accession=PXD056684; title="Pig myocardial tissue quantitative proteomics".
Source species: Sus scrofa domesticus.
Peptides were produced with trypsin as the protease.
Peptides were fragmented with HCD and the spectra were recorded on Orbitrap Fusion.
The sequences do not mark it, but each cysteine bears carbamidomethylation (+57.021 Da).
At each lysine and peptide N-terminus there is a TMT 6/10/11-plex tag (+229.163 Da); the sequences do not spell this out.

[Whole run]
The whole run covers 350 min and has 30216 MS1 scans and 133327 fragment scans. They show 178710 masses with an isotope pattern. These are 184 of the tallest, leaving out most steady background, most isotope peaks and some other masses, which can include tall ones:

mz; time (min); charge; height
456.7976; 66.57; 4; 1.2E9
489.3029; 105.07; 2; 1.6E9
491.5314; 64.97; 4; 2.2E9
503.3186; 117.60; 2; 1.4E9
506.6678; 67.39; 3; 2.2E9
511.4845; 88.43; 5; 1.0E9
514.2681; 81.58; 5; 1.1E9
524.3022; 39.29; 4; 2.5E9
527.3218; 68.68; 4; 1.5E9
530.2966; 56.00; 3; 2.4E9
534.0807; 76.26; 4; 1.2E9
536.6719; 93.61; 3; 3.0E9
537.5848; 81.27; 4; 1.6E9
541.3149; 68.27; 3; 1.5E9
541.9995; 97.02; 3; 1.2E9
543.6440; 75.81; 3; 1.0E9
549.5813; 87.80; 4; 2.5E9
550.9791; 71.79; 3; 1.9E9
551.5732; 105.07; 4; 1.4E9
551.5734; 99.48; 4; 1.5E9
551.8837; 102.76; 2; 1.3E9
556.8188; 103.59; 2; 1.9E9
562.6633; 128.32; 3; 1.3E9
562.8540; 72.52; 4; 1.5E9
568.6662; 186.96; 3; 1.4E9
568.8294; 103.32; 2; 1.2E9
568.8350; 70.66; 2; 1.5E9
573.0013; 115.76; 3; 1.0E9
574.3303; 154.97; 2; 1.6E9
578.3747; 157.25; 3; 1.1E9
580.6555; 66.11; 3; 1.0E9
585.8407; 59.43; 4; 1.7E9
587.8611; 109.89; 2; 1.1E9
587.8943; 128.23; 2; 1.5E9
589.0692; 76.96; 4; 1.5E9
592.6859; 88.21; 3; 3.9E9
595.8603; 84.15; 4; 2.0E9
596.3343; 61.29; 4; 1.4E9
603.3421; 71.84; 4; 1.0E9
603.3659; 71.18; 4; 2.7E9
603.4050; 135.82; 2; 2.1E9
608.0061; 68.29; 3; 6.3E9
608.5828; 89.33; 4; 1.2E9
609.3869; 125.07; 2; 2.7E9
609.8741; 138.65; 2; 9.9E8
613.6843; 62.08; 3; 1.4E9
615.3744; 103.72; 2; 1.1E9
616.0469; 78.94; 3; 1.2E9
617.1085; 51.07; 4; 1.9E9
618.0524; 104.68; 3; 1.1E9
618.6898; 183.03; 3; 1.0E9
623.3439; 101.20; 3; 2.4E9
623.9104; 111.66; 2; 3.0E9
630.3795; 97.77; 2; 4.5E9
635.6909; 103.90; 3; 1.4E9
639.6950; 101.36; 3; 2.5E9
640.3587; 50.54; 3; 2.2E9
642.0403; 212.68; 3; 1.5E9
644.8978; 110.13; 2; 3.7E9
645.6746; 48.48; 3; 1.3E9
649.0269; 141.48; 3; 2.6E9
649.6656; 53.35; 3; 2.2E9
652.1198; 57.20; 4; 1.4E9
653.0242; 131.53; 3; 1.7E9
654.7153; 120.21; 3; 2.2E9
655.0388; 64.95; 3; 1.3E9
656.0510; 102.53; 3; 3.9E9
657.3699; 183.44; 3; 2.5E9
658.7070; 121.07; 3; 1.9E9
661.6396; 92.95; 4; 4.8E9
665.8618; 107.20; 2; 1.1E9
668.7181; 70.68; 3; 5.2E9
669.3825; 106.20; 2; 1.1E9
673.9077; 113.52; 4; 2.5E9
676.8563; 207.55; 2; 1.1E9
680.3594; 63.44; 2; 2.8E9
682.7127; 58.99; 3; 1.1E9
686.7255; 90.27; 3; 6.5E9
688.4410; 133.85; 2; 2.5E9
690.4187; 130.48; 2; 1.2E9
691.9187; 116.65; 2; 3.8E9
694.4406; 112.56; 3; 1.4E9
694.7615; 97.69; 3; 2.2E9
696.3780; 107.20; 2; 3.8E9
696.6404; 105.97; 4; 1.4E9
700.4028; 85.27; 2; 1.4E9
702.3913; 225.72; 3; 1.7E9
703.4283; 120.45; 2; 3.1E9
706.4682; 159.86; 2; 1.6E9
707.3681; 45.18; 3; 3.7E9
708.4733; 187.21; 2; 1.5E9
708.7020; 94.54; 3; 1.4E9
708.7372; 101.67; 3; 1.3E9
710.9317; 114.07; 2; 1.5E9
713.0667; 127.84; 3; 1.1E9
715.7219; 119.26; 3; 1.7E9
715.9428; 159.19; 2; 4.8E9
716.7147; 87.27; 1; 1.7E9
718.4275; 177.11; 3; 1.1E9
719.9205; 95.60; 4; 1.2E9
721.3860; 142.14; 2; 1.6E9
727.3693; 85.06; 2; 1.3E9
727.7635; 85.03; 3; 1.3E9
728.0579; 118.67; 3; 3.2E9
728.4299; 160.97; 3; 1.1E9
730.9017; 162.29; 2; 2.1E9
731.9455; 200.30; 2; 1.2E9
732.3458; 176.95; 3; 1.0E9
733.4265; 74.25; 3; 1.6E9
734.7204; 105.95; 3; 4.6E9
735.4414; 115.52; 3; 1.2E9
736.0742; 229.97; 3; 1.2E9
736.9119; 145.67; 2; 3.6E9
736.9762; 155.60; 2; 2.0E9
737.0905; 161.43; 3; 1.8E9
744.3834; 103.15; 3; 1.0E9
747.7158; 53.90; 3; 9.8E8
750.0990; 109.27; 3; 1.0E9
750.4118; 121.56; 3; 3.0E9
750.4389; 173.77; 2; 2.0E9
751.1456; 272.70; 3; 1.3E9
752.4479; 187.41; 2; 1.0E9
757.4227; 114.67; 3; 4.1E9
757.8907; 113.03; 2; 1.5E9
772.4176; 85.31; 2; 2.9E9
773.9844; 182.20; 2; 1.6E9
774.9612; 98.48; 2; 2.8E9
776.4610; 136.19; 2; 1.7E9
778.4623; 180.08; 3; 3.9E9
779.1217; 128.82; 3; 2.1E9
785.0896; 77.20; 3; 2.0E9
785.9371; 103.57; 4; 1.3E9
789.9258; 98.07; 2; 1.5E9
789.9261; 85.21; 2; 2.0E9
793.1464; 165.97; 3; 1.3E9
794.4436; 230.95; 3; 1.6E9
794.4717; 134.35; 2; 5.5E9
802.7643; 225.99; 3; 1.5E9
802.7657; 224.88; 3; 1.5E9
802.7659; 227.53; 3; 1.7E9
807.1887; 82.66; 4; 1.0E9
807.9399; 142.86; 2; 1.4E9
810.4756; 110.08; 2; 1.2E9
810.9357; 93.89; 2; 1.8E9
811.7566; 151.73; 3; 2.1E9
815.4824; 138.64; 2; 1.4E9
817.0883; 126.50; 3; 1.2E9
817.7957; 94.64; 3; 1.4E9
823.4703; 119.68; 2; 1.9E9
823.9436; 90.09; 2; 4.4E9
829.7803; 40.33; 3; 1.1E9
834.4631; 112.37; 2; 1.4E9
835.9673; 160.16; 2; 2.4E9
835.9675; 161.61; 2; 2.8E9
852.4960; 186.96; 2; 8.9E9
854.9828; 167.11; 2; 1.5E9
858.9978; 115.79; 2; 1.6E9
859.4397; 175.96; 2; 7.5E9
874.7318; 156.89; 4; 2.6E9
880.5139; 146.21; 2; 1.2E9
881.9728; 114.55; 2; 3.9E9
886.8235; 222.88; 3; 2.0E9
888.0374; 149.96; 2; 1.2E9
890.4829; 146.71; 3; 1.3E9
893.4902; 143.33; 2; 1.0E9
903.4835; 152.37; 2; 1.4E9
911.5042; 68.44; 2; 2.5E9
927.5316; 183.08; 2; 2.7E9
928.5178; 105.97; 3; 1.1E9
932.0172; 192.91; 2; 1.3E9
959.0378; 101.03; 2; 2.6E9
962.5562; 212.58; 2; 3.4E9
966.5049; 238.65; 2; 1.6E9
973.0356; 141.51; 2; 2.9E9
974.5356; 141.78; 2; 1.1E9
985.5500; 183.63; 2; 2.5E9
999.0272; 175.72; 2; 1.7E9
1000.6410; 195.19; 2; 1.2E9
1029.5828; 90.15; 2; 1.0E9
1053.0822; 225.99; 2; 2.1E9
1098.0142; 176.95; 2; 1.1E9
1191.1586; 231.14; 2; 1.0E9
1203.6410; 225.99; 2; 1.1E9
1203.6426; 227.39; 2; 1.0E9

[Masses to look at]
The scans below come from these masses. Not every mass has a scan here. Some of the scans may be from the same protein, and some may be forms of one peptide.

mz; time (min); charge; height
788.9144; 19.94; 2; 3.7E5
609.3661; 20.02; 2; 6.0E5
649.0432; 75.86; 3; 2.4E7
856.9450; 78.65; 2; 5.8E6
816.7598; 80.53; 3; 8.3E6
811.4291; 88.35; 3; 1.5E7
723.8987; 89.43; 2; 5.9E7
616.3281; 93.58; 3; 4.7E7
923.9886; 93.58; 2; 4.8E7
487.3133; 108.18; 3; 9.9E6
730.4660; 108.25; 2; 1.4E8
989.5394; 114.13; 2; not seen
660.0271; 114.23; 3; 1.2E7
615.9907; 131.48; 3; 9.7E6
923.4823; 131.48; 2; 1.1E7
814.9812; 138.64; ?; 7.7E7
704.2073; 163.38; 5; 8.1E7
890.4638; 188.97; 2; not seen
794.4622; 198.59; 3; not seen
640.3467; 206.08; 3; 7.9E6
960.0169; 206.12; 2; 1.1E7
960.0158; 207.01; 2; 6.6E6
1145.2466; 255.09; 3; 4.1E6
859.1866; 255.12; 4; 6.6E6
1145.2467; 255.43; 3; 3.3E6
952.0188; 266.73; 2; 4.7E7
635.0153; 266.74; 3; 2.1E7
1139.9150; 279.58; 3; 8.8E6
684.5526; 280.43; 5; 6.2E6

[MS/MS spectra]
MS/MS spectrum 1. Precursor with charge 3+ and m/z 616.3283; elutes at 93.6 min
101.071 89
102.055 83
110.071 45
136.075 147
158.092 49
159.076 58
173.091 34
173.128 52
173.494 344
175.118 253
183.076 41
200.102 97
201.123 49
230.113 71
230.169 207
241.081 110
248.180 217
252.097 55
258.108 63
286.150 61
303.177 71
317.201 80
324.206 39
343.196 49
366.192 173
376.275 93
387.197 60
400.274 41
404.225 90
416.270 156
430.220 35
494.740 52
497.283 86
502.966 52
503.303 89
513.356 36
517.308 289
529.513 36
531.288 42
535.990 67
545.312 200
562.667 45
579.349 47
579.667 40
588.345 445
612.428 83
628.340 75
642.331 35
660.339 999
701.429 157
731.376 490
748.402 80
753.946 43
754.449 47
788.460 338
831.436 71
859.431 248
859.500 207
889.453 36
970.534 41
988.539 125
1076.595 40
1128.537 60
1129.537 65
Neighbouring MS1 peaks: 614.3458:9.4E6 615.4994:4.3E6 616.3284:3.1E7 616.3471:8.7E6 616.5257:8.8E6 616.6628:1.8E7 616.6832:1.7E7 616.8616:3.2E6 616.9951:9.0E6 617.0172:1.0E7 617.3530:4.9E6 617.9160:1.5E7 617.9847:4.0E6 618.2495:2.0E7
Call: SVEDAQEASLALTQR
Posterior probability: 99%
Runners-up: none in contention
Source protein: Collagen alpha-3(VI) chain (A0A8D1GXN3)
Fragment assignments:
imm Q 101.071
imm E 102.055
y1-NH3 158.092
internal AS 159.076
internal SL-CO 173.128
y1 175.118
internal AQ 200.102
internal SL 201.123
internal TQ 230.113
cleaved tag 230.169
internal QE 258.108
y2-NH3 286.150
y2 303.177
b1 317.201
internal LTQ 343.196
y3-NH3 387.197
y3 404.225
b2 416.270
y4 517.308
b3 545.312
y5 588.345
b4-H2O 642.331
b4 660.339
y6 701.429
b5 731.376
y7 788.460
a6 831.436
b6 859.431
y8 859.500
y9-H2O 970.534
y9 988.539
b9-H2O 1128.537
b9-H2O+i 1129.537

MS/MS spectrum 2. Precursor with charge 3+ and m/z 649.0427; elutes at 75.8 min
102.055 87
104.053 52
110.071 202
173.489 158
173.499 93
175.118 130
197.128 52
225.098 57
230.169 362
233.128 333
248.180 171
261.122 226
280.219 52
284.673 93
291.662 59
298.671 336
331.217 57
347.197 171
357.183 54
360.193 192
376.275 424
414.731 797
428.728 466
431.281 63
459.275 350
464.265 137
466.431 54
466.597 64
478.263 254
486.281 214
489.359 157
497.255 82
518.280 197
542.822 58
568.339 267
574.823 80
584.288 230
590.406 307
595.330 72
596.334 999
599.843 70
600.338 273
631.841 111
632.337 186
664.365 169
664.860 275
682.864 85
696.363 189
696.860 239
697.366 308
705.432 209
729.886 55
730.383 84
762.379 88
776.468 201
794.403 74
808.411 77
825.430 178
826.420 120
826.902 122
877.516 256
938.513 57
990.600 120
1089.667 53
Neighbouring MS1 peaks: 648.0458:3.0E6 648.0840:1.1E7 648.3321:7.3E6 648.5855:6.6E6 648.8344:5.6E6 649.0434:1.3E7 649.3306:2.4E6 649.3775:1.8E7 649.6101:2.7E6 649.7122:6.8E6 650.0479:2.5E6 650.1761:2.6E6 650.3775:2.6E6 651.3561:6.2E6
Call: TQHPYVLTADTLK
Posterior probability: 99%
Runners-up: none in contention
Source protein: Collagen alpha-3(VI) chain (A0A8D1GXN3)
Fragment assignments:
imm H 110.071
cleaved tag 230.169
internal PY-CO 233.128
internal PY 261.122
b3^2 298.671
b1 331.217
b4^2 347.197
internal PYV 360.193
y1 376.275
b5^2 428.728
a2 431.281
b2 459.275
b6^2 478.263
y2 489.359
a3 568.339
y3 590.406
b3 596.334
y4 705.432
y5 776.468
y6 877.516
y7 990.600
y8 1089.667
Probably co-isolated: KM(+15.99)EGDLNEMEIQLSHANR (4+), giving y1 175.118, y4 497.255, y5 584.288, y7 825.430, y8 938.513

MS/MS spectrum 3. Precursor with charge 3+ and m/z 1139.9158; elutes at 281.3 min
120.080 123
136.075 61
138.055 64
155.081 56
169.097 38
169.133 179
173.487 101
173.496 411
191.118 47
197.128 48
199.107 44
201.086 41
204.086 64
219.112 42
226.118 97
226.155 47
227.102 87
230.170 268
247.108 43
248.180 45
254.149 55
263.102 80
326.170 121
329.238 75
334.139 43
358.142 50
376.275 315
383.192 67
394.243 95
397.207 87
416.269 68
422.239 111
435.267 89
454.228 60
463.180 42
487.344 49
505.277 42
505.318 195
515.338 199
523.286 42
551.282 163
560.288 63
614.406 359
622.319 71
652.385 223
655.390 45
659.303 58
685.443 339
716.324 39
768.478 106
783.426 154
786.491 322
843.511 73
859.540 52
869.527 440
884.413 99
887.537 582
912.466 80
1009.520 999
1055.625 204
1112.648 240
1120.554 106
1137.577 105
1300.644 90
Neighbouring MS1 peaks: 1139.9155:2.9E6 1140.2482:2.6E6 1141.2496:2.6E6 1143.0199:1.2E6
Call: VSVVATTPAGPVEAFDFAEYQPEMFEK
Posterior probability: 99%
Runners-up: none in contention
Source protein: Collagen alpha-3(VI) chain (A0A8D1GXN3)
Fragment assignments:
imm F 120.080
imm Y 136.075
internal GP 155.081
internal PA 169.097
internal PV-CO 169.133
internal AF-CO 191.118
internal PV 197.128
internal TP 199.107
internal EA 201.086
internal AF 219.112
internal QP 226.118
internal PE 227.102
cleaved tag 230.170
internal GPV 254.149
internal FD 263.102
internal PVE 326.170
b1 329.238
internal AFD 334.139
internal PEM 358.142
y1 376.275
internal GPVE 383.192
internal PVEA 397.207
b2 416.269
internal PAGPV 422.239
internal EAFD 463.180
a3 487.344
y2 505.318
b3 515.338
internal PAGPVE 551.282
y7-H2O^2 560.288
b4 614.406
y3 652.385
internal PVEAFD 659.303
b5 685.443
b6-H2O 768.478
y4 783.426
b6 786.491
a7 859.540
b7-H2O 869.527
b7 887.537
y5 912.466
y6 1009.520
b9 1055.625
b10 1112.648
y7-NH3 1120.554
y7 1137.577
y8 1300.644

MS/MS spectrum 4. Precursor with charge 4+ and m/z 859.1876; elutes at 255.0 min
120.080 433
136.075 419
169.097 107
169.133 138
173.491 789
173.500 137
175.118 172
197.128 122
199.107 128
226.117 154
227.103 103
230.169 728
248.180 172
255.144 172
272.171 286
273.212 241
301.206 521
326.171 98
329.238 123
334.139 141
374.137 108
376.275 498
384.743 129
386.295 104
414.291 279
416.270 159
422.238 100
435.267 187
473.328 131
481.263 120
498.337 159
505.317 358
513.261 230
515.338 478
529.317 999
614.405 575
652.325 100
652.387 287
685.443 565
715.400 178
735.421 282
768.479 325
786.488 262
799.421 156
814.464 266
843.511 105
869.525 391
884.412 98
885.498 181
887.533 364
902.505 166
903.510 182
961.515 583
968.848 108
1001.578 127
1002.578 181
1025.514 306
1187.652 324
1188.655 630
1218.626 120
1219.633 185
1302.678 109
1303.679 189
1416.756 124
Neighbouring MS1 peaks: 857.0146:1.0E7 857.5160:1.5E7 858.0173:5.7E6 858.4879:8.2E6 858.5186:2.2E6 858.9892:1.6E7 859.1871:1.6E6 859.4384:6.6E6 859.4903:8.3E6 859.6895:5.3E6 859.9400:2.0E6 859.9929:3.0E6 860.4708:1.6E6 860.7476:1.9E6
Against scan 3, this peptide measures about 16.00 Da heavier. Shared peaks include scan 3's b3, b4, b5, b6, b7, y1, y2 and y3. Shifted by that mass: scan 3's y4 to 799.421, y6 to 1025.514.
Call: VSVVATTPAGPVEAFDFAEYQPEM(+15.99)FEK
Posterior probability: 90%
Runners-up: none in contention
Source protein: Collagen alpha-3(VI) chain (A0A8D1GXN3)
Fragment assignments:
imm F 120.080
imm Y 136.075
internal PAG 226.117
cleaved tag 230.169
internal PVE 326.171
b1 329.238
internal AFD 334.139
internal PEM(+15.99) 374.137
y1 376.275
b2 416.270
internal PAGPV 422.238
y6-CH4SO^2 481.263
y2 505.317
y6^2 513.261
b3 515.338
b4 614.405
y3 652.387
b5 685.443
y4-CH4SO 735.421
b6-H2O 768.479
b6 786.488
y4 799.421
b7-H2O 869.525
b7 887.533
y6-CH4SO 961.515
y6 1025.514
Probably co-isolated: AIDWVAFGEIIPR (2+), giving y1 175.118, y2 272.171, b2 414.291, y4 498.337, b3 529.317, b4 715.400, b5 814.464, b6 885.498, y8 902.505, y9 1001.578, y10 1187.652, b9 1218.626, y11 1302.678

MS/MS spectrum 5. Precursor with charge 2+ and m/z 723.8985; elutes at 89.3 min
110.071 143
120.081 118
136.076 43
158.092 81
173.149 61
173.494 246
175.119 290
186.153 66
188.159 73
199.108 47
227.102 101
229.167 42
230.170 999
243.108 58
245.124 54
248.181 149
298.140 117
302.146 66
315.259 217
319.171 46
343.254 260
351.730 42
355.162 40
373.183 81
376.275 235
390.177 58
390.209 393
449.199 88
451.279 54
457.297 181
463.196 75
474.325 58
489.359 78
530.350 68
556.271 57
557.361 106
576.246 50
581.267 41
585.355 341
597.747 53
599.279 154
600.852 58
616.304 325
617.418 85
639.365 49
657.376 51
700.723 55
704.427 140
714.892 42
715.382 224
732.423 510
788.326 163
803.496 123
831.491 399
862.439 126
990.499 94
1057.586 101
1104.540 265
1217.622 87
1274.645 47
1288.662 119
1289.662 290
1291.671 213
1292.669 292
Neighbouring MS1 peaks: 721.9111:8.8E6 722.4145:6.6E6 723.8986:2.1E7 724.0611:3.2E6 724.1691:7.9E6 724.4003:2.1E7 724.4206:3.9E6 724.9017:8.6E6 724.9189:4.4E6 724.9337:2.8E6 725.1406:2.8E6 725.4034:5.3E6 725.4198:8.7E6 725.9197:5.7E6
Call: LNQFVPEAGSR
Posterior probability: 99%
Runners-up: none in contention
Source protein: Collagen alpha-3(VI) chain (A0A8D1GXN3)
Fragment assignments:
imm F 120.081
y1-NH3 158.092
y1 175.119
internal PE-CO 199.108
internal PE 227.102
cleaved tag 230.170
internal NQ 243.108
y2-NH3 245.124
internal PEA 298.140
y3-NH3 302.146
a1 315.259
y3 319.171
b1 343.254
internal PEAG 355.162
y4-NH3 373.183
internal NQF 390.177
y4 390.209
b2 457.297
a3 557.361
b3 585.355
y6-NH3 599.279
y6 616.304
a4 704.427
parent-H2O^2 714.892
b4 732.423
a5 803.496
b5 831.491
y8 862.439
y9 990.499
b7 1057.586
y10 1104.540

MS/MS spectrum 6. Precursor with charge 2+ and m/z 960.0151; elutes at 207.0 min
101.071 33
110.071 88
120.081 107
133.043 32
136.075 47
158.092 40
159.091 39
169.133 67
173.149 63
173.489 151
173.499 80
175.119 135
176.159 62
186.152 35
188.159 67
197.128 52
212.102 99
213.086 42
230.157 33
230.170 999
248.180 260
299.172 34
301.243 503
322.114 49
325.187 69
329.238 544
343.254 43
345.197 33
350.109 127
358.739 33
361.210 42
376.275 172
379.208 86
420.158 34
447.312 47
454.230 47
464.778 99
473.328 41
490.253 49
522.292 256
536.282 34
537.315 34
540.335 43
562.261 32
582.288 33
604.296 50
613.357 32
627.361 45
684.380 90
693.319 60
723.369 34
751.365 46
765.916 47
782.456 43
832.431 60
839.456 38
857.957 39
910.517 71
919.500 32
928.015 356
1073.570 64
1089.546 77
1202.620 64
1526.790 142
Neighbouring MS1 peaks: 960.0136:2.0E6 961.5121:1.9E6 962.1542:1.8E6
Call: VPNLEQLM(+15.99)QLEFGR
Posterior probability: 90%
Runners-up: none in contention
Source protein: Collagen alpha-3(VI) chain (A0A8D1GXN3)
Fragment assignments:
imm Q 101.071
imm F 120.081
y1-NH3 158.092
y1 175.119
cleaved tag 230.170
a1 301.243
internal PNL 325.187
b1 329.238
y3 379.208
internal PNLE 454.230
b3 540.335
internal PNLEQ 582.288
b5 782.456
y7-CH4SO 832.431
b6 910.517
parent-CH4SO^2 928.015
y9-CH4SO 1073.570
y10-CH4SO 1202.620
y13-CH4SO 1526.790

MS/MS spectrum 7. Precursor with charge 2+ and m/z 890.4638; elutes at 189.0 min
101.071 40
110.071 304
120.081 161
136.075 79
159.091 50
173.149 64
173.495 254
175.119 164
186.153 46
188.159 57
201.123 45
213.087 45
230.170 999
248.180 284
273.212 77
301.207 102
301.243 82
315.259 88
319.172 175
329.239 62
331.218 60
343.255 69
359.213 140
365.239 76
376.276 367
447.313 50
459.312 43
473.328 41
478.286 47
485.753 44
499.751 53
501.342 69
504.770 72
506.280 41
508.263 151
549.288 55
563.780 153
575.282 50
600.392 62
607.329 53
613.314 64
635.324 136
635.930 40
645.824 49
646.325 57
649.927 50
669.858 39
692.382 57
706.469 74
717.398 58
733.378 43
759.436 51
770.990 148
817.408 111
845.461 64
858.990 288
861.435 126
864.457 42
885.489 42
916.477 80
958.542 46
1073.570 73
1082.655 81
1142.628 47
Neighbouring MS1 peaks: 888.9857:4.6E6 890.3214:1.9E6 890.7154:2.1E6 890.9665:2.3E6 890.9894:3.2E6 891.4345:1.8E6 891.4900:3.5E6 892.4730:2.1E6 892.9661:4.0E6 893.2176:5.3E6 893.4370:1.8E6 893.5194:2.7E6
Call: ACNLEVILGFDGSR
Posterior probability: 90%
Runners-up: none in contention
Source protein: Collagen alpha-3(VI) chain (A0A8D1GXN3)
Fragment assignments:
imm F 120.081
y1 175.119
cleaved tag 230.170
a1 273.212
b1 301.207
y3 319.172
b3 575.282
b5 817.408
y8 864.457
b6 916.477

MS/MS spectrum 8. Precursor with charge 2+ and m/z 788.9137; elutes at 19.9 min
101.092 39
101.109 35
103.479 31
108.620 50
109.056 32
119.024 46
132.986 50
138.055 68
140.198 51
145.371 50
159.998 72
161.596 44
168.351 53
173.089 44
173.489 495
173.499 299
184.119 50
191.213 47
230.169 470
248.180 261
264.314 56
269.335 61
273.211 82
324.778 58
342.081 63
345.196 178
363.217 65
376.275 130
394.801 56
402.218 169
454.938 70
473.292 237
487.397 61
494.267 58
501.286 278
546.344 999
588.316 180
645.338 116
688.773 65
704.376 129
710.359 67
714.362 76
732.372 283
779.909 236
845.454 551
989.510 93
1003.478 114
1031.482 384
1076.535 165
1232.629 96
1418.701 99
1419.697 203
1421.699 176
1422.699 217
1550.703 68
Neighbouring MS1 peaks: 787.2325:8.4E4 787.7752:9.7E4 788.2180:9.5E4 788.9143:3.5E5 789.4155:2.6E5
Call: DGVSGSP(+15.99)GEP(+15.99)GK
Posterior probability: 70%
Runners-up: none in contention
Source protein: Collagen alpha-3(VI) chain (A0A8D1GXN3), if the peptide is right
Fragment assignments:
cleaved tag 230.169
b1 345.196
y1 376.275
b2 402.218
a3 473.292
b3 501.286
y3 546.344
b4 588.316
b5 645.338
a6 704.376
b6-H2O 714.362
b6 732.372
parent-H2O^2 779.909
y6 845.454
y8 989.510
b9 1031.482
y9 1076.535
y11 1232.629

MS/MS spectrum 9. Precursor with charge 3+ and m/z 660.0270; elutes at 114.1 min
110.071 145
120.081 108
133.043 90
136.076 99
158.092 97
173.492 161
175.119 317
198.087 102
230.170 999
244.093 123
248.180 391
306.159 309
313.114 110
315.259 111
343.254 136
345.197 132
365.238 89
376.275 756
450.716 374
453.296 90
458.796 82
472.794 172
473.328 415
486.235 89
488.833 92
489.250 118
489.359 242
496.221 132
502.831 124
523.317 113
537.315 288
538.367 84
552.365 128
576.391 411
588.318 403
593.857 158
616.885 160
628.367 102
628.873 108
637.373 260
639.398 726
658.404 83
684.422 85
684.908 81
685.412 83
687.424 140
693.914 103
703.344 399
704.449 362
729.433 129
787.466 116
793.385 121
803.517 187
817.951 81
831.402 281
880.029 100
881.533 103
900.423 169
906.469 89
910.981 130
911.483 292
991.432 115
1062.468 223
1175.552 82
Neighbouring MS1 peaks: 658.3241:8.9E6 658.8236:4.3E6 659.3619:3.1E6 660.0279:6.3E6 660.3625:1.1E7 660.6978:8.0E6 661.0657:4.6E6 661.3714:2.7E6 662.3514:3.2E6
Call: GDSVDQCALVQSIK
Posterior probability: 98%
Runners-up: none in contention
Source protein: Collagen alpha-3(VI) chain (A0A8D1GXN3)
Fragment assignments:
imm C(cam) 133.043
cleaved tag 230.170
y1 376.275
b3 489.250
y2 489.359
y3 576.391
b4 588.318
y4-NH3 687.424
b5 703.344
y4 704.449
y5 803.517
b6 831.402
b7 991.432
b8 1062.468
b9 1175.552

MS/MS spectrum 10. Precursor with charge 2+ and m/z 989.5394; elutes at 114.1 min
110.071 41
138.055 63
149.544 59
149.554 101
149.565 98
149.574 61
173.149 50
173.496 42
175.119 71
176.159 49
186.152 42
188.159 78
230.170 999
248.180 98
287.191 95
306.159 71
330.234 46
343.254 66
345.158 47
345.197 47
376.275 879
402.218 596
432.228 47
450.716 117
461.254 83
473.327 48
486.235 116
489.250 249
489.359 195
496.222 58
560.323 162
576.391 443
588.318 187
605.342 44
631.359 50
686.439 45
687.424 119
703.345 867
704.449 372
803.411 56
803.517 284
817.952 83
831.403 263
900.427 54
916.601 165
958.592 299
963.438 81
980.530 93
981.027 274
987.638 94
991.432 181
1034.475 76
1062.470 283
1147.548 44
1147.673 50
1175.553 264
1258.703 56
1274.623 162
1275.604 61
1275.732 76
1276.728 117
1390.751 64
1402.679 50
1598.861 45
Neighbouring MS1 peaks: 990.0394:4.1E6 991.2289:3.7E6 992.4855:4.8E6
The same neutral mass as scan 9, at another charge and at about the same time. The peaks in common include that scan's b7, b8, b9, y1, y2, y3, y4 and y5.
Call: GDSVDQCALVQSIK
Posterior probability: 99%
Runners-up: none in contention
Source protein: Collagen alpha-3(VI) chain (A0A8D1GXN3)
Fragment assignments:
cleaved tag 230.170
b1 287.191
internal CAL 345.158
y1 376.275
b2 402.218
a3 461.254
b3 489.250
y2 489.359
a4 560.323
y3 576.391
b4 588.318
y4-H2O 686.439
y4-NH3 687.424
b5 703.345
y4 704.449
a6 803.411
y5 803.517
b6 831.403
y6 916.601
a7 963.438
parent-H2O^2 980.530
parent-NH3^2 981.027
y7 987.638
b7 991.432
a8 1034.475
b8 1062.470
y8 1147.673
b9 1175.553
y9-NH3 1258.703
b10 1274.623
y9 1275.732
y9+i 1276.728
y10 1390.751
b11 1402.679

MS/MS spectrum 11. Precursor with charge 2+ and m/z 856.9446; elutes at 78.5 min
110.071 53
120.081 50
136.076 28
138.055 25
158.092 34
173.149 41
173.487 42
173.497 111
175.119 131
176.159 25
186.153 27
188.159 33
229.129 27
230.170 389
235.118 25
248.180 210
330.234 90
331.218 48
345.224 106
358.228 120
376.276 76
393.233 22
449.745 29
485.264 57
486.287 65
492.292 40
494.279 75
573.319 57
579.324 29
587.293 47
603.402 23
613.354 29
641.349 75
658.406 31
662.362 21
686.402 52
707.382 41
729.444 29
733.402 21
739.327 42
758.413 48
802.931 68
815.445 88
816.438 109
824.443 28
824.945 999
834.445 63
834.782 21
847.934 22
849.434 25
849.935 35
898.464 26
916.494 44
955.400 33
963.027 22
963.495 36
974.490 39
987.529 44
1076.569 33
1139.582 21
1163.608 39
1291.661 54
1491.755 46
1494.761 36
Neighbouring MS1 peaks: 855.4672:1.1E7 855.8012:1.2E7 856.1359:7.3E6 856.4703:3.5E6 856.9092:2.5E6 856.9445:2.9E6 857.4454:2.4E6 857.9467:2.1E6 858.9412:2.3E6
Call: QQSLETAM(+15.99)SFVAR
Posterior probability: 99%
Runners-up: none in contention
Source protein: Collagen alpha-3(VI) chain (A0A8D1GXN3)
Fragment assignments:
imm F 120.081
y1-NH3 158.092
y1 175.119
y2-NH3 229.129
cleaved tag 230.170
a1 330.234
y3 345.224
b1 358.228
b2 486.287
y4 492.292
b3 573.319
y5 579.324
a4 658.406
y6-CH4SO 662.362
b4 686.402
y7-CH4SO 733.402
b5 815.445
parent-CH4SO^2 824.945
y8-CH4SO 834.445
parent-H2O^2 847.934
b6 916.494
b7 987.529
y10-CH4SO 1076.569
y11-CH4SO 1163.608
y12-CH4SO 1291.661

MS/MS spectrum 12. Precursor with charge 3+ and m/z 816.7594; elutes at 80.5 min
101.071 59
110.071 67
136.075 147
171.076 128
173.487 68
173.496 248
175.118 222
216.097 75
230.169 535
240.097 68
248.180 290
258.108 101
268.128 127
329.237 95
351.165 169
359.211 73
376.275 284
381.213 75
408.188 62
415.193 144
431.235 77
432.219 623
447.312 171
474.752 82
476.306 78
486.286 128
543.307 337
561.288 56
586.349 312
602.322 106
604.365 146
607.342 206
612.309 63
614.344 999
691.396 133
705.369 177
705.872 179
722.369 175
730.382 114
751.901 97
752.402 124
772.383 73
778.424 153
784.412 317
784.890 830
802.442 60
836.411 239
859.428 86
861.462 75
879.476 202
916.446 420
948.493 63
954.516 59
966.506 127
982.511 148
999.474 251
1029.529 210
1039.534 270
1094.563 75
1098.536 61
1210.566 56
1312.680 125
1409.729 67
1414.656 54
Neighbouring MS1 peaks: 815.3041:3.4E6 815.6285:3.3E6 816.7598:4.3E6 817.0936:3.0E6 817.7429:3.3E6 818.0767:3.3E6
Call: GAQGAP(+15.99)GPTGPP(+15.99)GLIGEQGIP(+15.99)GSR
Posterior probability: 75%
Runners-up: none in contention
Source protein: Collagen alpha-3(VI) chain (A0A8D1GXN3), if the peptide is right
Fragment assignments:
imm Q 101.071
y1 175.118
cleaved tag 230.169
internal P(+15.99)GS-H2O 240.097
internal P(+15.99)GS 258.108
internal P(+15.99)GP 268.128
internal PP(+15.99)GL 381.213
y4-NH3 415.193
y4 432.219
b3 486.286
b4 543.307
a5 586.349
y6 602.322
b5 614.344
y14^2 705.369
y14^2+i 705.872
y7 730.382
b7 784.412
y8 859.428
y9 916.446
a9 954.516
b9 982.511
y10 1029.529
b10 1039.534
y13 1312.680
y14 1409.729

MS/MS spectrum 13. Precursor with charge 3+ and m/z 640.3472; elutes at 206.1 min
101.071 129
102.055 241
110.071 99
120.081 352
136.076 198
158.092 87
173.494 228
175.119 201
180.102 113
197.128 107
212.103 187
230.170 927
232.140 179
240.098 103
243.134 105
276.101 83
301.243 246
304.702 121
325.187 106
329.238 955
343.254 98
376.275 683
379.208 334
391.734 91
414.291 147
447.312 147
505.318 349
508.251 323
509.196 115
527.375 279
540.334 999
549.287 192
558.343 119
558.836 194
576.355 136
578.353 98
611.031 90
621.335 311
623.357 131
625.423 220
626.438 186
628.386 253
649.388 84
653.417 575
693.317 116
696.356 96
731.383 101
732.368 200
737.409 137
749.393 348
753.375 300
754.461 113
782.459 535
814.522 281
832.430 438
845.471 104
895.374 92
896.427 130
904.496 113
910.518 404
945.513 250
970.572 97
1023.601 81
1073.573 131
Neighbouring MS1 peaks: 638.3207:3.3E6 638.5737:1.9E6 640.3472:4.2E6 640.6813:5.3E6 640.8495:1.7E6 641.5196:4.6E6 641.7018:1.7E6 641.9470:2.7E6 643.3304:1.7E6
The same neutral mass as scan 6, in a different charge state. The peaks in common include scan 6's b1, b3, b5, b6, y1 and y3.
Call: VPNLEQLM(+15.99)QLEFGR
Posterior probability: 99%
Runners-up: none in contention
Source protein: Collagen alpha-3(VI) chain (A0A8D1GXN3)
Fragment assignments:
imm Q 101.071
imm E 102.055
imm F 120.081
y1-NH3 158.092
y1 175.119
internal PN 212.103
cleaved tag 230.170
y2 232.140
internal LE 243.134
internal M(+15.99)Q 276.101
a1 301.243
internal PNL 325.187
b1 329.238
y3 379.208
y4 508.251
b3 540.334
y5 621.335
a4 625.423
b4 653.417
y6-H2O 731.383
y6-NH3 732.368
y6 749.393
a5 754.461
b5 782.459
y7-CH4SO 832.430
y7 896.427
b6 910.518
y8-CH4SO 945.513
b7 1023.601
y9-CH4SO 1073.573

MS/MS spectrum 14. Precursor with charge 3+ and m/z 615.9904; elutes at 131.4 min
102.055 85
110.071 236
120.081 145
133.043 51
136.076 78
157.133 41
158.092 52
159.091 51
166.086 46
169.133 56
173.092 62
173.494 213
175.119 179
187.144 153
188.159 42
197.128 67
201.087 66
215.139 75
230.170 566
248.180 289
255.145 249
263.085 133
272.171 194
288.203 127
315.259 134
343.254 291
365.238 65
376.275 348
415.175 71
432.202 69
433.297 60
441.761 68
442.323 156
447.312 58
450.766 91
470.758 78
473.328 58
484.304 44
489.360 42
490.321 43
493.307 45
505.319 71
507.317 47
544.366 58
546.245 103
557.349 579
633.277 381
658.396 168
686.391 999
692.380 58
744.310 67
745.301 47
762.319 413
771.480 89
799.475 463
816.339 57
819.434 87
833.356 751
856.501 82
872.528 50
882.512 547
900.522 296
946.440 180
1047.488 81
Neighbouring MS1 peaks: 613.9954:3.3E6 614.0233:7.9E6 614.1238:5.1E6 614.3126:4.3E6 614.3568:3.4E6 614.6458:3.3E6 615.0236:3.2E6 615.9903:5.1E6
Call: IVDELTIAESNCPR
Posterior probability: 99%
Runners-up: none in contention
Source protein: Collagen alpha-3(VI) chain (A0A8D1GXN3)
Fragment assignments:
imm E 102.055
imm C(cam) 133.043
y1-NH3 158.092
internal AE-CO 173.092
y1 175.119
internal LT-CO 187.144
internal LT-H2O 197.128
internal AE 201.087
internal LT 215.139
cleaved tag 230.170
y2-NH3 255.145
y2 272.171
a1 315.259
b1 343.254
y3-NH3 415.175
y3 432.202
b2 442.323
y4 546.245
b3 557.349
y5 633.277
a4 658.396
b4 686.391
y6-H2O 744.310
y6 762.319
a5 771.480
b5 799.475
y7 833.356
a6 872.528
b6-H2O 882.512
b6 900.522
y8 946.440
y9 1047.488

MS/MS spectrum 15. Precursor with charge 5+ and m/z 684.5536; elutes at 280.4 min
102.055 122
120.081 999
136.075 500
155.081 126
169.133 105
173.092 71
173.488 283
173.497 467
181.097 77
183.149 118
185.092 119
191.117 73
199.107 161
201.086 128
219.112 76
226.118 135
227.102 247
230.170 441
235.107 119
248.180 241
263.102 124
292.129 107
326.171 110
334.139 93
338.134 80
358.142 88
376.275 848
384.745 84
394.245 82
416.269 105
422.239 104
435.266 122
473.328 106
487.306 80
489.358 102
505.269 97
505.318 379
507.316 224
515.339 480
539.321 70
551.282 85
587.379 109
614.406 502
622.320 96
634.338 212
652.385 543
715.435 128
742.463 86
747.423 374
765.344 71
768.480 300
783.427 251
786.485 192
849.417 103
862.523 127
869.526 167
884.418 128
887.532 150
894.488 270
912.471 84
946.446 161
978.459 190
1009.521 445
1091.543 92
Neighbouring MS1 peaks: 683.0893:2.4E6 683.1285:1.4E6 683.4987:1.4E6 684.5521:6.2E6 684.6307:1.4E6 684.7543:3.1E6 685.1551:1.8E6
Call: VSVVATTPAGPVEAFDFAEYQPEMFEK via the M+1 peak
Posterior probability: 90%
Runners-up: none in contention
Source protein: Collagen alpha-3(VI) chain (A0A8D1GXN3)
Fragment assignments:
imm E 102.055
imm F 120.081
imm Y 136.075
internal GP 155.081
internal AT 173.092
internal TP-H2O 181.097
internal AF-CO 191.117
internal TP 199.107
internal EA 201.086
internal AF 219.112
internal QP 226.118
internal PE 227.102
cleaved tag 230.170
internal FD-CO 235.107
internal FD 263.102
internal YQ 292.129
internal PVE 326.171
internal AFD 334.139
internal PEM 358.142
y1 376.275
b2 416.269
internal PAGPV 422.239
y2-H2O 487.306
y6^2 505.269
y2 505.318
b3 515.339
internal PAGPVE 551.282
b4 614.406
y3 652.385
b6-H2O 768.480
y4 783.427
b6 786.485
b7-H2O 869.526
b7 887.532
y5 912.471
y13-H2O^2 946.446
y6 1009.521

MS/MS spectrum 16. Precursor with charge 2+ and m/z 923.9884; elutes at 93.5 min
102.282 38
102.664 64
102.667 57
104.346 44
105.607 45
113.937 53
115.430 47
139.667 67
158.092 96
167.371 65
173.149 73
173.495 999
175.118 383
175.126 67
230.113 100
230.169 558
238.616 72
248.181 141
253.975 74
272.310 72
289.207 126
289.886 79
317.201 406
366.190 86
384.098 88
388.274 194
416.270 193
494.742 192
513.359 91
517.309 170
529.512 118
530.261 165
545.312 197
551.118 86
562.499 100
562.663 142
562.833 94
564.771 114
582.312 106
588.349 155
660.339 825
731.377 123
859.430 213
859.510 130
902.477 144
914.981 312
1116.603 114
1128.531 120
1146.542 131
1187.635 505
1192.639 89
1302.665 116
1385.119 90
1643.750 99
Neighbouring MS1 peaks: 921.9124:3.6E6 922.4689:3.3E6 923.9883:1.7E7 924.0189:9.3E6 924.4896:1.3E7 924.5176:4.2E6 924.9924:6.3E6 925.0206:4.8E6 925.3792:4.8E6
The same neutral mass as scan 1, in a different charge state and at about the same time. The peaks in common include scan 1's b3, b4, b5, b6, y1, y4, y5 and y8.
Call: SVEDAQEASLALTQR
Posterior probability: 99%
Runners-up: none in contention
Source protein: Collagen alpha-3(VI) chain (A0A8D1GXN3)
Fragment assignments:
y1-NH3 158.092
y1 175.118
internal TQ 230.113
cleaved tag 230.169
a1 289.207
b1 317.201
a2 388.274
b2 416.270
y4 517.309
b3 545.312
y5 588.349
b4 660.339
b5 731.377
b6 859.430
y8 859.510
parent-H2O^2 914.981
y10 1116.603
b9-H2O 1128.531
b9 1146.542
y11 1187.635
y12 1302.665

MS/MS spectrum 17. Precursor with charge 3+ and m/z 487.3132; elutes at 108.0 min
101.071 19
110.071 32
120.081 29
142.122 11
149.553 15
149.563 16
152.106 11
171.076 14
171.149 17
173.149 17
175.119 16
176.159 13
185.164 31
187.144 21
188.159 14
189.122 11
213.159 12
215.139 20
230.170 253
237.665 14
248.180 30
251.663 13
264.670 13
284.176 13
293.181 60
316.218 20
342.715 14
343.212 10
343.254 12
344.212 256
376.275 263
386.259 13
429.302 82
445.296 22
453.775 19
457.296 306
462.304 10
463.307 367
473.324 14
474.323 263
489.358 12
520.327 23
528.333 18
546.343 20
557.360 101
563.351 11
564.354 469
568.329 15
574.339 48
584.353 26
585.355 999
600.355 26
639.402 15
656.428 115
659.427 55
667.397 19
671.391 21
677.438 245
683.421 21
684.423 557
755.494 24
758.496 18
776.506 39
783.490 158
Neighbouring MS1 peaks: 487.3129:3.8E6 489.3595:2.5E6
Call: NLQVVLTSK
Posterior probability: 99%
Runners-up: none in contention
Source protein: Collagen alpha-3(VI) chain (A0A8D1GXN3)
Fragment assignments:
imm Q 101.071
internal VL-CO 185.164
internal LT-CO 187.144
internal VL 213.159
internal LT 215.139
cleaved tag 230.170
a1 316.218
b1 344.212
y1 376.275
a2 429.302
y2-H2O 445.296
b2 457.296
y2 463.307
y3-H2O 546.343
a3 557.360
y3 564.354
b3-NH3 568.329
b3 585.355
a4 656.428
y4-H2O 659.427
b4-NH3 667.397
y4 677.438
b4 684.423
a5 755.494
y5-H2O 758.496
y5 776.506
b5 783.490

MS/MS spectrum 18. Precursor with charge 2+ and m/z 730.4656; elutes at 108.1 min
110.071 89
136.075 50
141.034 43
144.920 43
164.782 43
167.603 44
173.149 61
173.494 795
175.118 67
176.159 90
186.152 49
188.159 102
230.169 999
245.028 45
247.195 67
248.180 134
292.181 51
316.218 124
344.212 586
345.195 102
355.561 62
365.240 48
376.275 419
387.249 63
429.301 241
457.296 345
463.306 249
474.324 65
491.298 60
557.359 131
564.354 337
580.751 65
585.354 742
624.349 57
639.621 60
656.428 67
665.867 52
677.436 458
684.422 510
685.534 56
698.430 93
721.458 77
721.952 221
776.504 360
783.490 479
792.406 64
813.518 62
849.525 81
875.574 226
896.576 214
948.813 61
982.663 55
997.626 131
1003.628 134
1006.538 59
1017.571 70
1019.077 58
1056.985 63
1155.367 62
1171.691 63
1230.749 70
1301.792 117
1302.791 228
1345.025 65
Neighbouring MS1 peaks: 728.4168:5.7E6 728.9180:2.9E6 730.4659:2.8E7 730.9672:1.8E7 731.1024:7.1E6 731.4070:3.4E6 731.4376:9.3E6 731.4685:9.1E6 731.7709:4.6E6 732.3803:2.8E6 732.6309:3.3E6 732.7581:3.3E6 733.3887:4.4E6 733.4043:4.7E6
The same neutral mass as scan 17, at another charge and at about the same time. Recurring here: scan 17's b3, b4, b5, y1, y2, y3, y4 and y5.
Call: NLQVVLTSK
Posterior probability: 99%
Runners-up: none in contention
Source protein: Collagen alpha-3(VI) chain (A0A8D1GXN3)
Fragment assignments:
cleaved tag 230.169
a1 316.218
b1 344.212
y1 376.275
a2 429.301
b2 457.296
y2 463.306
a3 557.359
y3 564.354
b3 585.354
a4 656.428
y4 677.436
b4 684.422
parent-H2O^2 721.458
parent-NH3^2 721.952
y5 776.504
b5 783.490
y6 875.574
b6 896.576
b7 997.626
y7 1003.628

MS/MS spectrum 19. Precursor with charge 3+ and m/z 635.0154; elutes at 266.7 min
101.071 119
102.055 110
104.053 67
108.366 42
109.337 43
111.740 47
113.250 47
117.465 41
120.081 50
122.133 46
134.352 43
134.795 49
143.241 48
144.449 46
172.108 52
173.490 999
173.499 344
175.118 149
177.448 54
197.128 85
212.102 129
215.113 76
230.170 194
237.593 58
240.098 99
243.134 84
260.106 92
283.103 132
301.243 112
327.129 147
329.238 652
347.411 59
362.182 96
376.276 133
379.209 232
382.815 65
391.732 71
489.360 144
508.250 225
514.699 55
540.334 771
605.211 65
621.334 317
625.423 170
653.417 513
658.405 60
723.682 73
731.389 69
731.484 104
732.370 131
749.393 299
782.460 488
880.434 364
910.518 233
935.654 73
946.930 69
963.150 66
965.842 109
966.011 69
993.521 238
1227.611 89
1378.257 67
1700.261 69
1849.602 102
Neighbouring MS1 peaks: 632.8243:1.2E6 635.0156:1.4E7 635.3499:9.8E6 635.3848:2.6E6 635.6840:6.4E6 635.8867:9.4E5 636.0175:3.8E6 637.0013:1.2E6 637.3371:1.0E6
Compared with scan 6, this peptide measures about 15.99 Da lighter. Recurring here: scan 6's b1, b3, b5, b6, y1 and y3.
Call: VPNLEQLMQLEFGR
Posterior probability: 99%
Runners-up: none in contention
Source protein: Collagen alpha-3(VI) chain (A0A8D1GXN3)
Fragment assignments:
imm Q 101.071
imm E 102.055
imm M 104.053
imm F 120.081
y1 175.118
internal PN 212.102
y2-NH3 215.113
cleaved tag 230.170
internal LE 243.134
internal MQ 260.106
a1 301.243
b1 329.238
y3-NH3 362.182
y3 379.209
y4 508.250
b3 540.334
y5 621.334
a4 625.423
b4 653.417
y6-H2O 731.389
y6-NH3 732.370
y6 749.393
b5 782.460
y7 880.434
b6 910.518
y8 993.521

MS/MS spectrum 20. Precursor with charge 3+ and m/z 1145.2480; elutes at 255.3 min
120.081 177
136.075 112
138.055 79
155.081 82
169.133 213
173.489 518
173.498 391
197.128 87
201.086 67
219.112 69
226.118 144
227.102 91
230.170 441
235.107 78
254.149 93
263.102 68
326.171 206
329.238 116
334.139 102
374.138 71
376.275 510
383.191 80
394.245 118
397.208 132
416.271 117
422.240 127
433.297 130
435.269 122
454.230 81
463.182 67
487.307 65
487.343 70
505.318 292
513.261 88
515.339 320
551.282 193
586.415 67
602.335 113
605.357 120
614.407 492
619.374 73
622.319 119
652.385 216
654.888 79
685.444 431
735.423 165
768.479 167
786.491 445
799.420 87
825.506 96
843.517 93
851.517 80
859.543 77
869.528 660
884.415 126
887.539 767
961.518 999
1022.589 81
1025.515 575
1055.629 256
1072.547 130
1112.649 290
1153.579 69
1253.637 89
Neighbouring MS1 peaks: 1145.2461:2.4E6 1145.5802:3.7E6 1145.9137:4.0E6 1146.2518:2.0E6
The same neutral mass as scan 4, at another charge and at about the same time. Recurring here: scan 4's b6, b7, y1, y2, y3, y4, y6 and y6^2.
Call: VSVVATTPAGPVEAFDFAEYQPEM(+15.99)FEK
Posterior probability: 99%
Runners-up: none in contention
Source protein: Collagen alpha-3(VI) chain (A0A8D1GXN3)
Fragment assignments:
imm F 120.081
imm Y 136.075
internal GP 155.081
internal PV-CO 169.133
internal PV 197.128
internal EA 201.086
internal AF 219.112
internal QP 226.118
internal PE 227.102
cleaved tag 230.170
internal FD-CO 235.107
internal GPV 254.149
internal FD 263.102
internal PVE 326.171
b1 329.238
internal AFD 334.139
internal PEM(+15.99) 374.138
y1 376.275
internal GPVE 383.191
internal PVEA 397.208
b2 416.271
internal PAGPV 422.240
internal EAFD 463.182
y2-H2O 487.307
a3 487.343
y2 505.318
y6^2 513.261
b3 515.339
internal PAGPVE 551.282
a4 586.415
b4 614.407
y3 652.385
b5 685.444
y4-CH4SO 735.423
b6-H2O 768.479
b6 786.491
y4 799.420
a7 859.543
b7-H2O 869.528
b7 887.539
y6-CH4SO 961.518
y6 1025.515
b9 1055.629
b10 1112.649
y7 1153.579

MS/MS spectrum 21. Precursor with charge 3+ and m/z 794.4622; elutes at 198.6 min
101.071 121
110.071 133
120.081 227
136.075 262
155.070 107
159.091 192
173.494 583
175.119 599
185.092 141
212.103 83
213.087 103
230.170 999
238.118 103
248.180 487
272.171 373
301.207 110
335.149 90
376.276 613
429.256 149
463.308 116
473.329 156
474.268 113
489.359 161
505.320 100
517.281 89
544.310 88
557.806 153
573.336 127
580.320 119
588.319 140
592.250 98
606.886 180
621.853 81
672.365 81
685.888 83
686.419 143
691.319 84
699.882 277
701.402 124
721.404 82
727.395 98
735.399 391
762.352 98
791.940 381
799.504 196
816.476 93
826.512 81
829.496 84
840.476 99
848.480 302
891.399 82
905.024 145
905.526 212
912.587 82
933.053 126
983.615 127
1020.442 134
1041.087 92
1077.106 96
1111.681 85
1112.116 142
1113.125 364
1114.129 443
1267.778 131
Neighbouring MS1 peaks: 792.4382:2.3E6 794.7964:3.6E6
Call: ASEALRQEGVQALILVGLER
Posterior probability: 99%
Runners-up: none in contention
Source protein: Collagen alpha-3(VI) chain (A0A8D1GXN3)
Fragment assignments:
imm Q 101.071
y1 175.119
cleaved tag 230.170
b1 301.207
b6^2 429.256
y4 474.268
b3 517.281
b8^2 557.806
y5 573.336
b4 588.319
y6 686.419
b11^2 699.882
b5 701.402
b12^2 735.399
b13^2 791.940
y7 799.504
b6-NH3 840.476
b14^2 848.480
b15^2 905.024
b15^2+i 905.526
y8 912.587
y17^2 933.053
y9 983.615
y19^2 1041.087
y10 1111.681
y12 1267.778

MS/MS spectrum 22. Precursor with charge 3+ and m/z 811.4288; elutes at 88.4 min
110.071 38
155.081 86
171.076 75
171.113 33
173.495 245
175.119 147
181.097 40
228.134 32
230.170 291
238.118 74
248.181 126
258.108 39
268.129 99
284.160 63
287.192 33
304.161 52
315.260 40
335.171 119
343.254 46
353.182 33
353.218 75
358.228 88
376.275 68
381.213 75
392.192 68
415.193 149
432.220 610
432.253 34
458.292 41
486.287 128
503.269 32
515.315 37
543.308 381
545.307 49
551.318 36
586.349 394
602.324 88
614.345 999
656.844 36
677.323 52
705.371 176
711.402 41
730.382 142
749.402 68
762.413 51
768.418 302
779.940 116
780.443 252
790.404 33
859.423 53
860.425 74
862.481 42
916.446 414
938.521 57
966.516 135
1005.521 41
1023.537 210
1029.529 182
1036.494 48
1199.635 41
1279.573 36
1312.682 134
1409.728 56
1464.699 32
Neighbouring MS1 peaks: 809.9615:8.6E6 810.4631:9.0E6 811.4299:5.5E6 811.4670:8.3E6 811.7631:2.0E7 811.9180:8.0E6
Call: GAQGAPGPTGPP(+15.99)GLIGEQGIP(+15.99)GSR
Posterior probability: 75%
Runners-up: none in contention
Source protein: Collagen alpha-3(VI) chain (A0A8D1GXN3), if the peptide is right
Fragment assignments:
internal PG 155.081
internal P(+15.99)G 171.076
internal GL 171.113
y1 175.119
cleaved tag 230.170
internal EQ 258.108
internal GPP(+15.99) 268.129
internal P(+15.99)GL 284.160
b1 287.192
internal PGPT 353.182
b2 358.228
internal PP(+15.99)GL 381.213
y4-NH3 415.193
y4 432.220
a3 458.292
b3 486.287
a4 515.315
b4 543.308
y5 545.307
internal PP(+15.99)GLIG 551.318
a5 586.349
y6 602.324
b5 614.345
y13^2 656.844
y14^2 705.371
b6 711.402
y7 730.382
b7 768.418
y8 859.423
y9 916.446
a9 938.521
b9 966.516
b10-H2O 1005.521
b10 1023.537
y10 1029.529
y12 1199.635
y13 1312.682
y14 1409.728

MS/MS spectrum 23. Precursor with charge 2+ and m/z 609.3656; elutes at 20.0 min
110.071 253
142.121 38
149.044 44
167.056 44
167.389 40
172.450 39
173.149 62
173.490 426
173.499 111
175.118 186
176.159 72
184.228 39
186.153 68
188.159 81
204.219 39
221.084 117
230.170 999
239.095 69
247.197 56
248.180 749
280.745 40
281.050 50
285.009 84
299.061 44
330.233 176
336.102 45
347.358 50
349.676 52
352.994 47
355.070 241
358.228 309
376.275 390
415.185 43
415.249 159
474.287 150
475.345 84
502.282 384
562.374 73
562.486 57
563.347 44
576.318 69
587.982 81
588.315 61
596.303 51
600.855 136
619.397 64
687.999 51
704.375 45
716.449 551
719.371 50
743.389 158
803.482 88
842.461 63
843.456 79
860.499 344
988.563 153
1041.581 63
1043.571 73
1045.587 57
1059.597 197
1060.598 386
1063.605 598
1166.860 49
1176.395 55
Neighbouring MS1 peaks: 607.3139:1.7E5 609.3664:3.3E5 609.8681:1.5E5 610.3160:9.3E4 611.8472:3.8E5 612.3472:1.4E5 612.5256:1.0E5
Call: QGSPGSVK
Posterior probability: 99%
Runners-up: none in contention
Source protein: Collagen alpha-3(VI) chain (A0A8D1GXN3)
Fragment assignments:
cleaved tag 230.170
a1 330.233
b1 358.228
y1 376.275
b2 415.249
a3 474.287
y2 475.345
b3 502.282
y3 562.374
parent-NH3^2 600.855
y4 619.397
y5 716.449
b6 743.389
y6 803.482
b7 842.461
y7 860.499

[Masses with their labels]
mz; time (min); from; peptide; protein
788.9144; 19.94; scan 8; DGVSGSP(+15.99)GEP(+15.99)GK (uncertain); Collagen alpha-3(VI) chain (A0A8D1GXN3), if the peptide is right
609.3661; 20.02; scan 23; QGSPGSVK; Collagen alpha-3(VI) chain (A0A8D1GXN3)
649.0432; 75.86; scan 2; TQHPYVLTADTLK; Collagen alpha-3(VI) chain (A0A8D1GXN3)
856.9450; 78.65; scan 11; QQSLETAM(+15.99)SFVAR; Collagen alpha-3(VI) chain (A0A8D1GXN3)
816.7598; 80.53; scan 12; GAQGAP(+15.99)GPTGPP(+15.99)GLIGEQGIP(+15.99)GSR (uncertain); Collagen alpha-3(VI) chain (A0A8D1GXN3), if the peptide is right
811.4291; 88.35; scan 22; GAQGAPGPTGPP(+15.99)GLIGEQGIP(+15.99)GSR (uncertain); Collagen alpha-3(VI) chain (A0A8D1GXN3), if the peptide is right
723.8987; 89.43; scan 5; LNQFVPEAGSR; Collagen alpha-3(VI) chain (A0A8D1GXN3)
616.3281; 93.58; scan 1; SVEDAQEASLALTQR; Collagen alpha-3(VI) chain (A0A8D1GXN3)
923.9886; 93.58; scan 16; SVEDAQEASLALTQR; Collagen alpha-3(VI) chain (A0A8D1GXN3)
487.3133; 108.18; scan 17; NLQVVLTSK; Collagen alpha-3(VI) chain (A0A8D1GXN3)
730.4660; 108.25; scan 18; NLQVVLTSK; Collagen alpha-3(VI) chain (A0A8D1GXN3)
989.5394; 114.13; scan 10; GDSVDQCALVQSIK; Collagen alpha-3(VI) chain (A0A8D1GXN3)
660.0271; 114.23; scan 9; GDSVDQCALVQSIK; Collagen alpha-3(VI) chain (A0A8D1GXN3)
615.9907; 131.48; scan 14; IVDELTIAESNCPR; Collagen alpha-3(VI) chain (A0A8D1GXN3)
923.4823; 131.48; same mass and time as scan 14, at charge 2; IVDELTIAESNCPR; Collagen alpha-3(VI) chain (A0A8D1GXN3)
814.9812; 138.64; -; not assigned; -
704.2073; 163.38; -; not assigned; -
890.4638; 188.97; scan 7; ACNLEVILGFDGSR; Collagen alpha-3(VI) chain (A0A8D1GXN3)
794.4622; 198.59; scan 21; ASEALRQEGVQALILVGLER; Collagen alpha-3(VI) chain (A0A8D1GXN3)
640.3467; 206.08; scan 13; VPNLEQLM(+15.99)QLEFGR; Collagen alpha-3(VI) chain (A0A8D1GXN3)
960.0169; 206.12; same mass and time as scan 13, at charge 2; VPNLEQLM(+15.99)QLEFGR; Collagen alpha-3(VI) chain (A0A8D1GXN3)
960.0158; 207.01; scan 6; VPNLEQLM(+15.99)QLEFGR; Collagen alpha-3(VI) chain (A0A8D1GXN3)
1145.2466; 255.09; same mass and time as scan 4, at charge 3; VSVVATTPAGPVEAFDFAEYQPEM(+15.99)FEK; Collagen alpha-3(VI) chain (A0A8D1GXN3)
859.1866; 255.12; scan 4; VSVVATTPAGPVEAFDFAEYQPEM(+15.99)FEK; Collagen alpha-3(VI) chain (A0A8D1GXN3)
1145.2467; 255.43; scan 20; VSVVATTPAGPVEAFDFAEYQPEM(+15.99)FEK; Collagen alpha-3(VI) chain (A0A8D1GXN3)
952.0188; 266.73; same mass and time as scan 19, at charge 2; VPNLEQLMQLEFGR; Collagen alpha-3(VI) chain (A0A8D1GXN3)
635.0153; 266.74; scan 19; VPNLEQLMQLEFGR; Collagen alpha-3(VI) chain (A0A8D1GXN3)
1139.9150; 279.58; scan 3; VSVVATTPAGPVEAFDFAEYQPEMFEK; Collagen alpha-3(VI) chain (A0A8D1GXN3)
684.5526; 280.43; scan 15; VSVVATTPAGPVEAFDFAEYQPEMFEK via the M+1 peak; Collagen alpha-3(VI) chain (A0A8D1GXN3)

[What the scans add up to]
- Scans 1, 2, 3, 4, 5, 6, 7, 9, 10, 11, 13, 14, 15, 16, 17, 18, 19, 20, 21 and 23: 12 peptides of Collagen alpha-3(VI) chain (A0A8D1GXN3). These scans cover residues 1230-1240, 1257-1271, 1336-1349, 1389-1415, 1421-1433, 1441-1448, 1467-1500, 1873-1886, 1930-1943 and 1977-1998 of its 2697 residues. Scans 8, 12 and 22 may belong here too.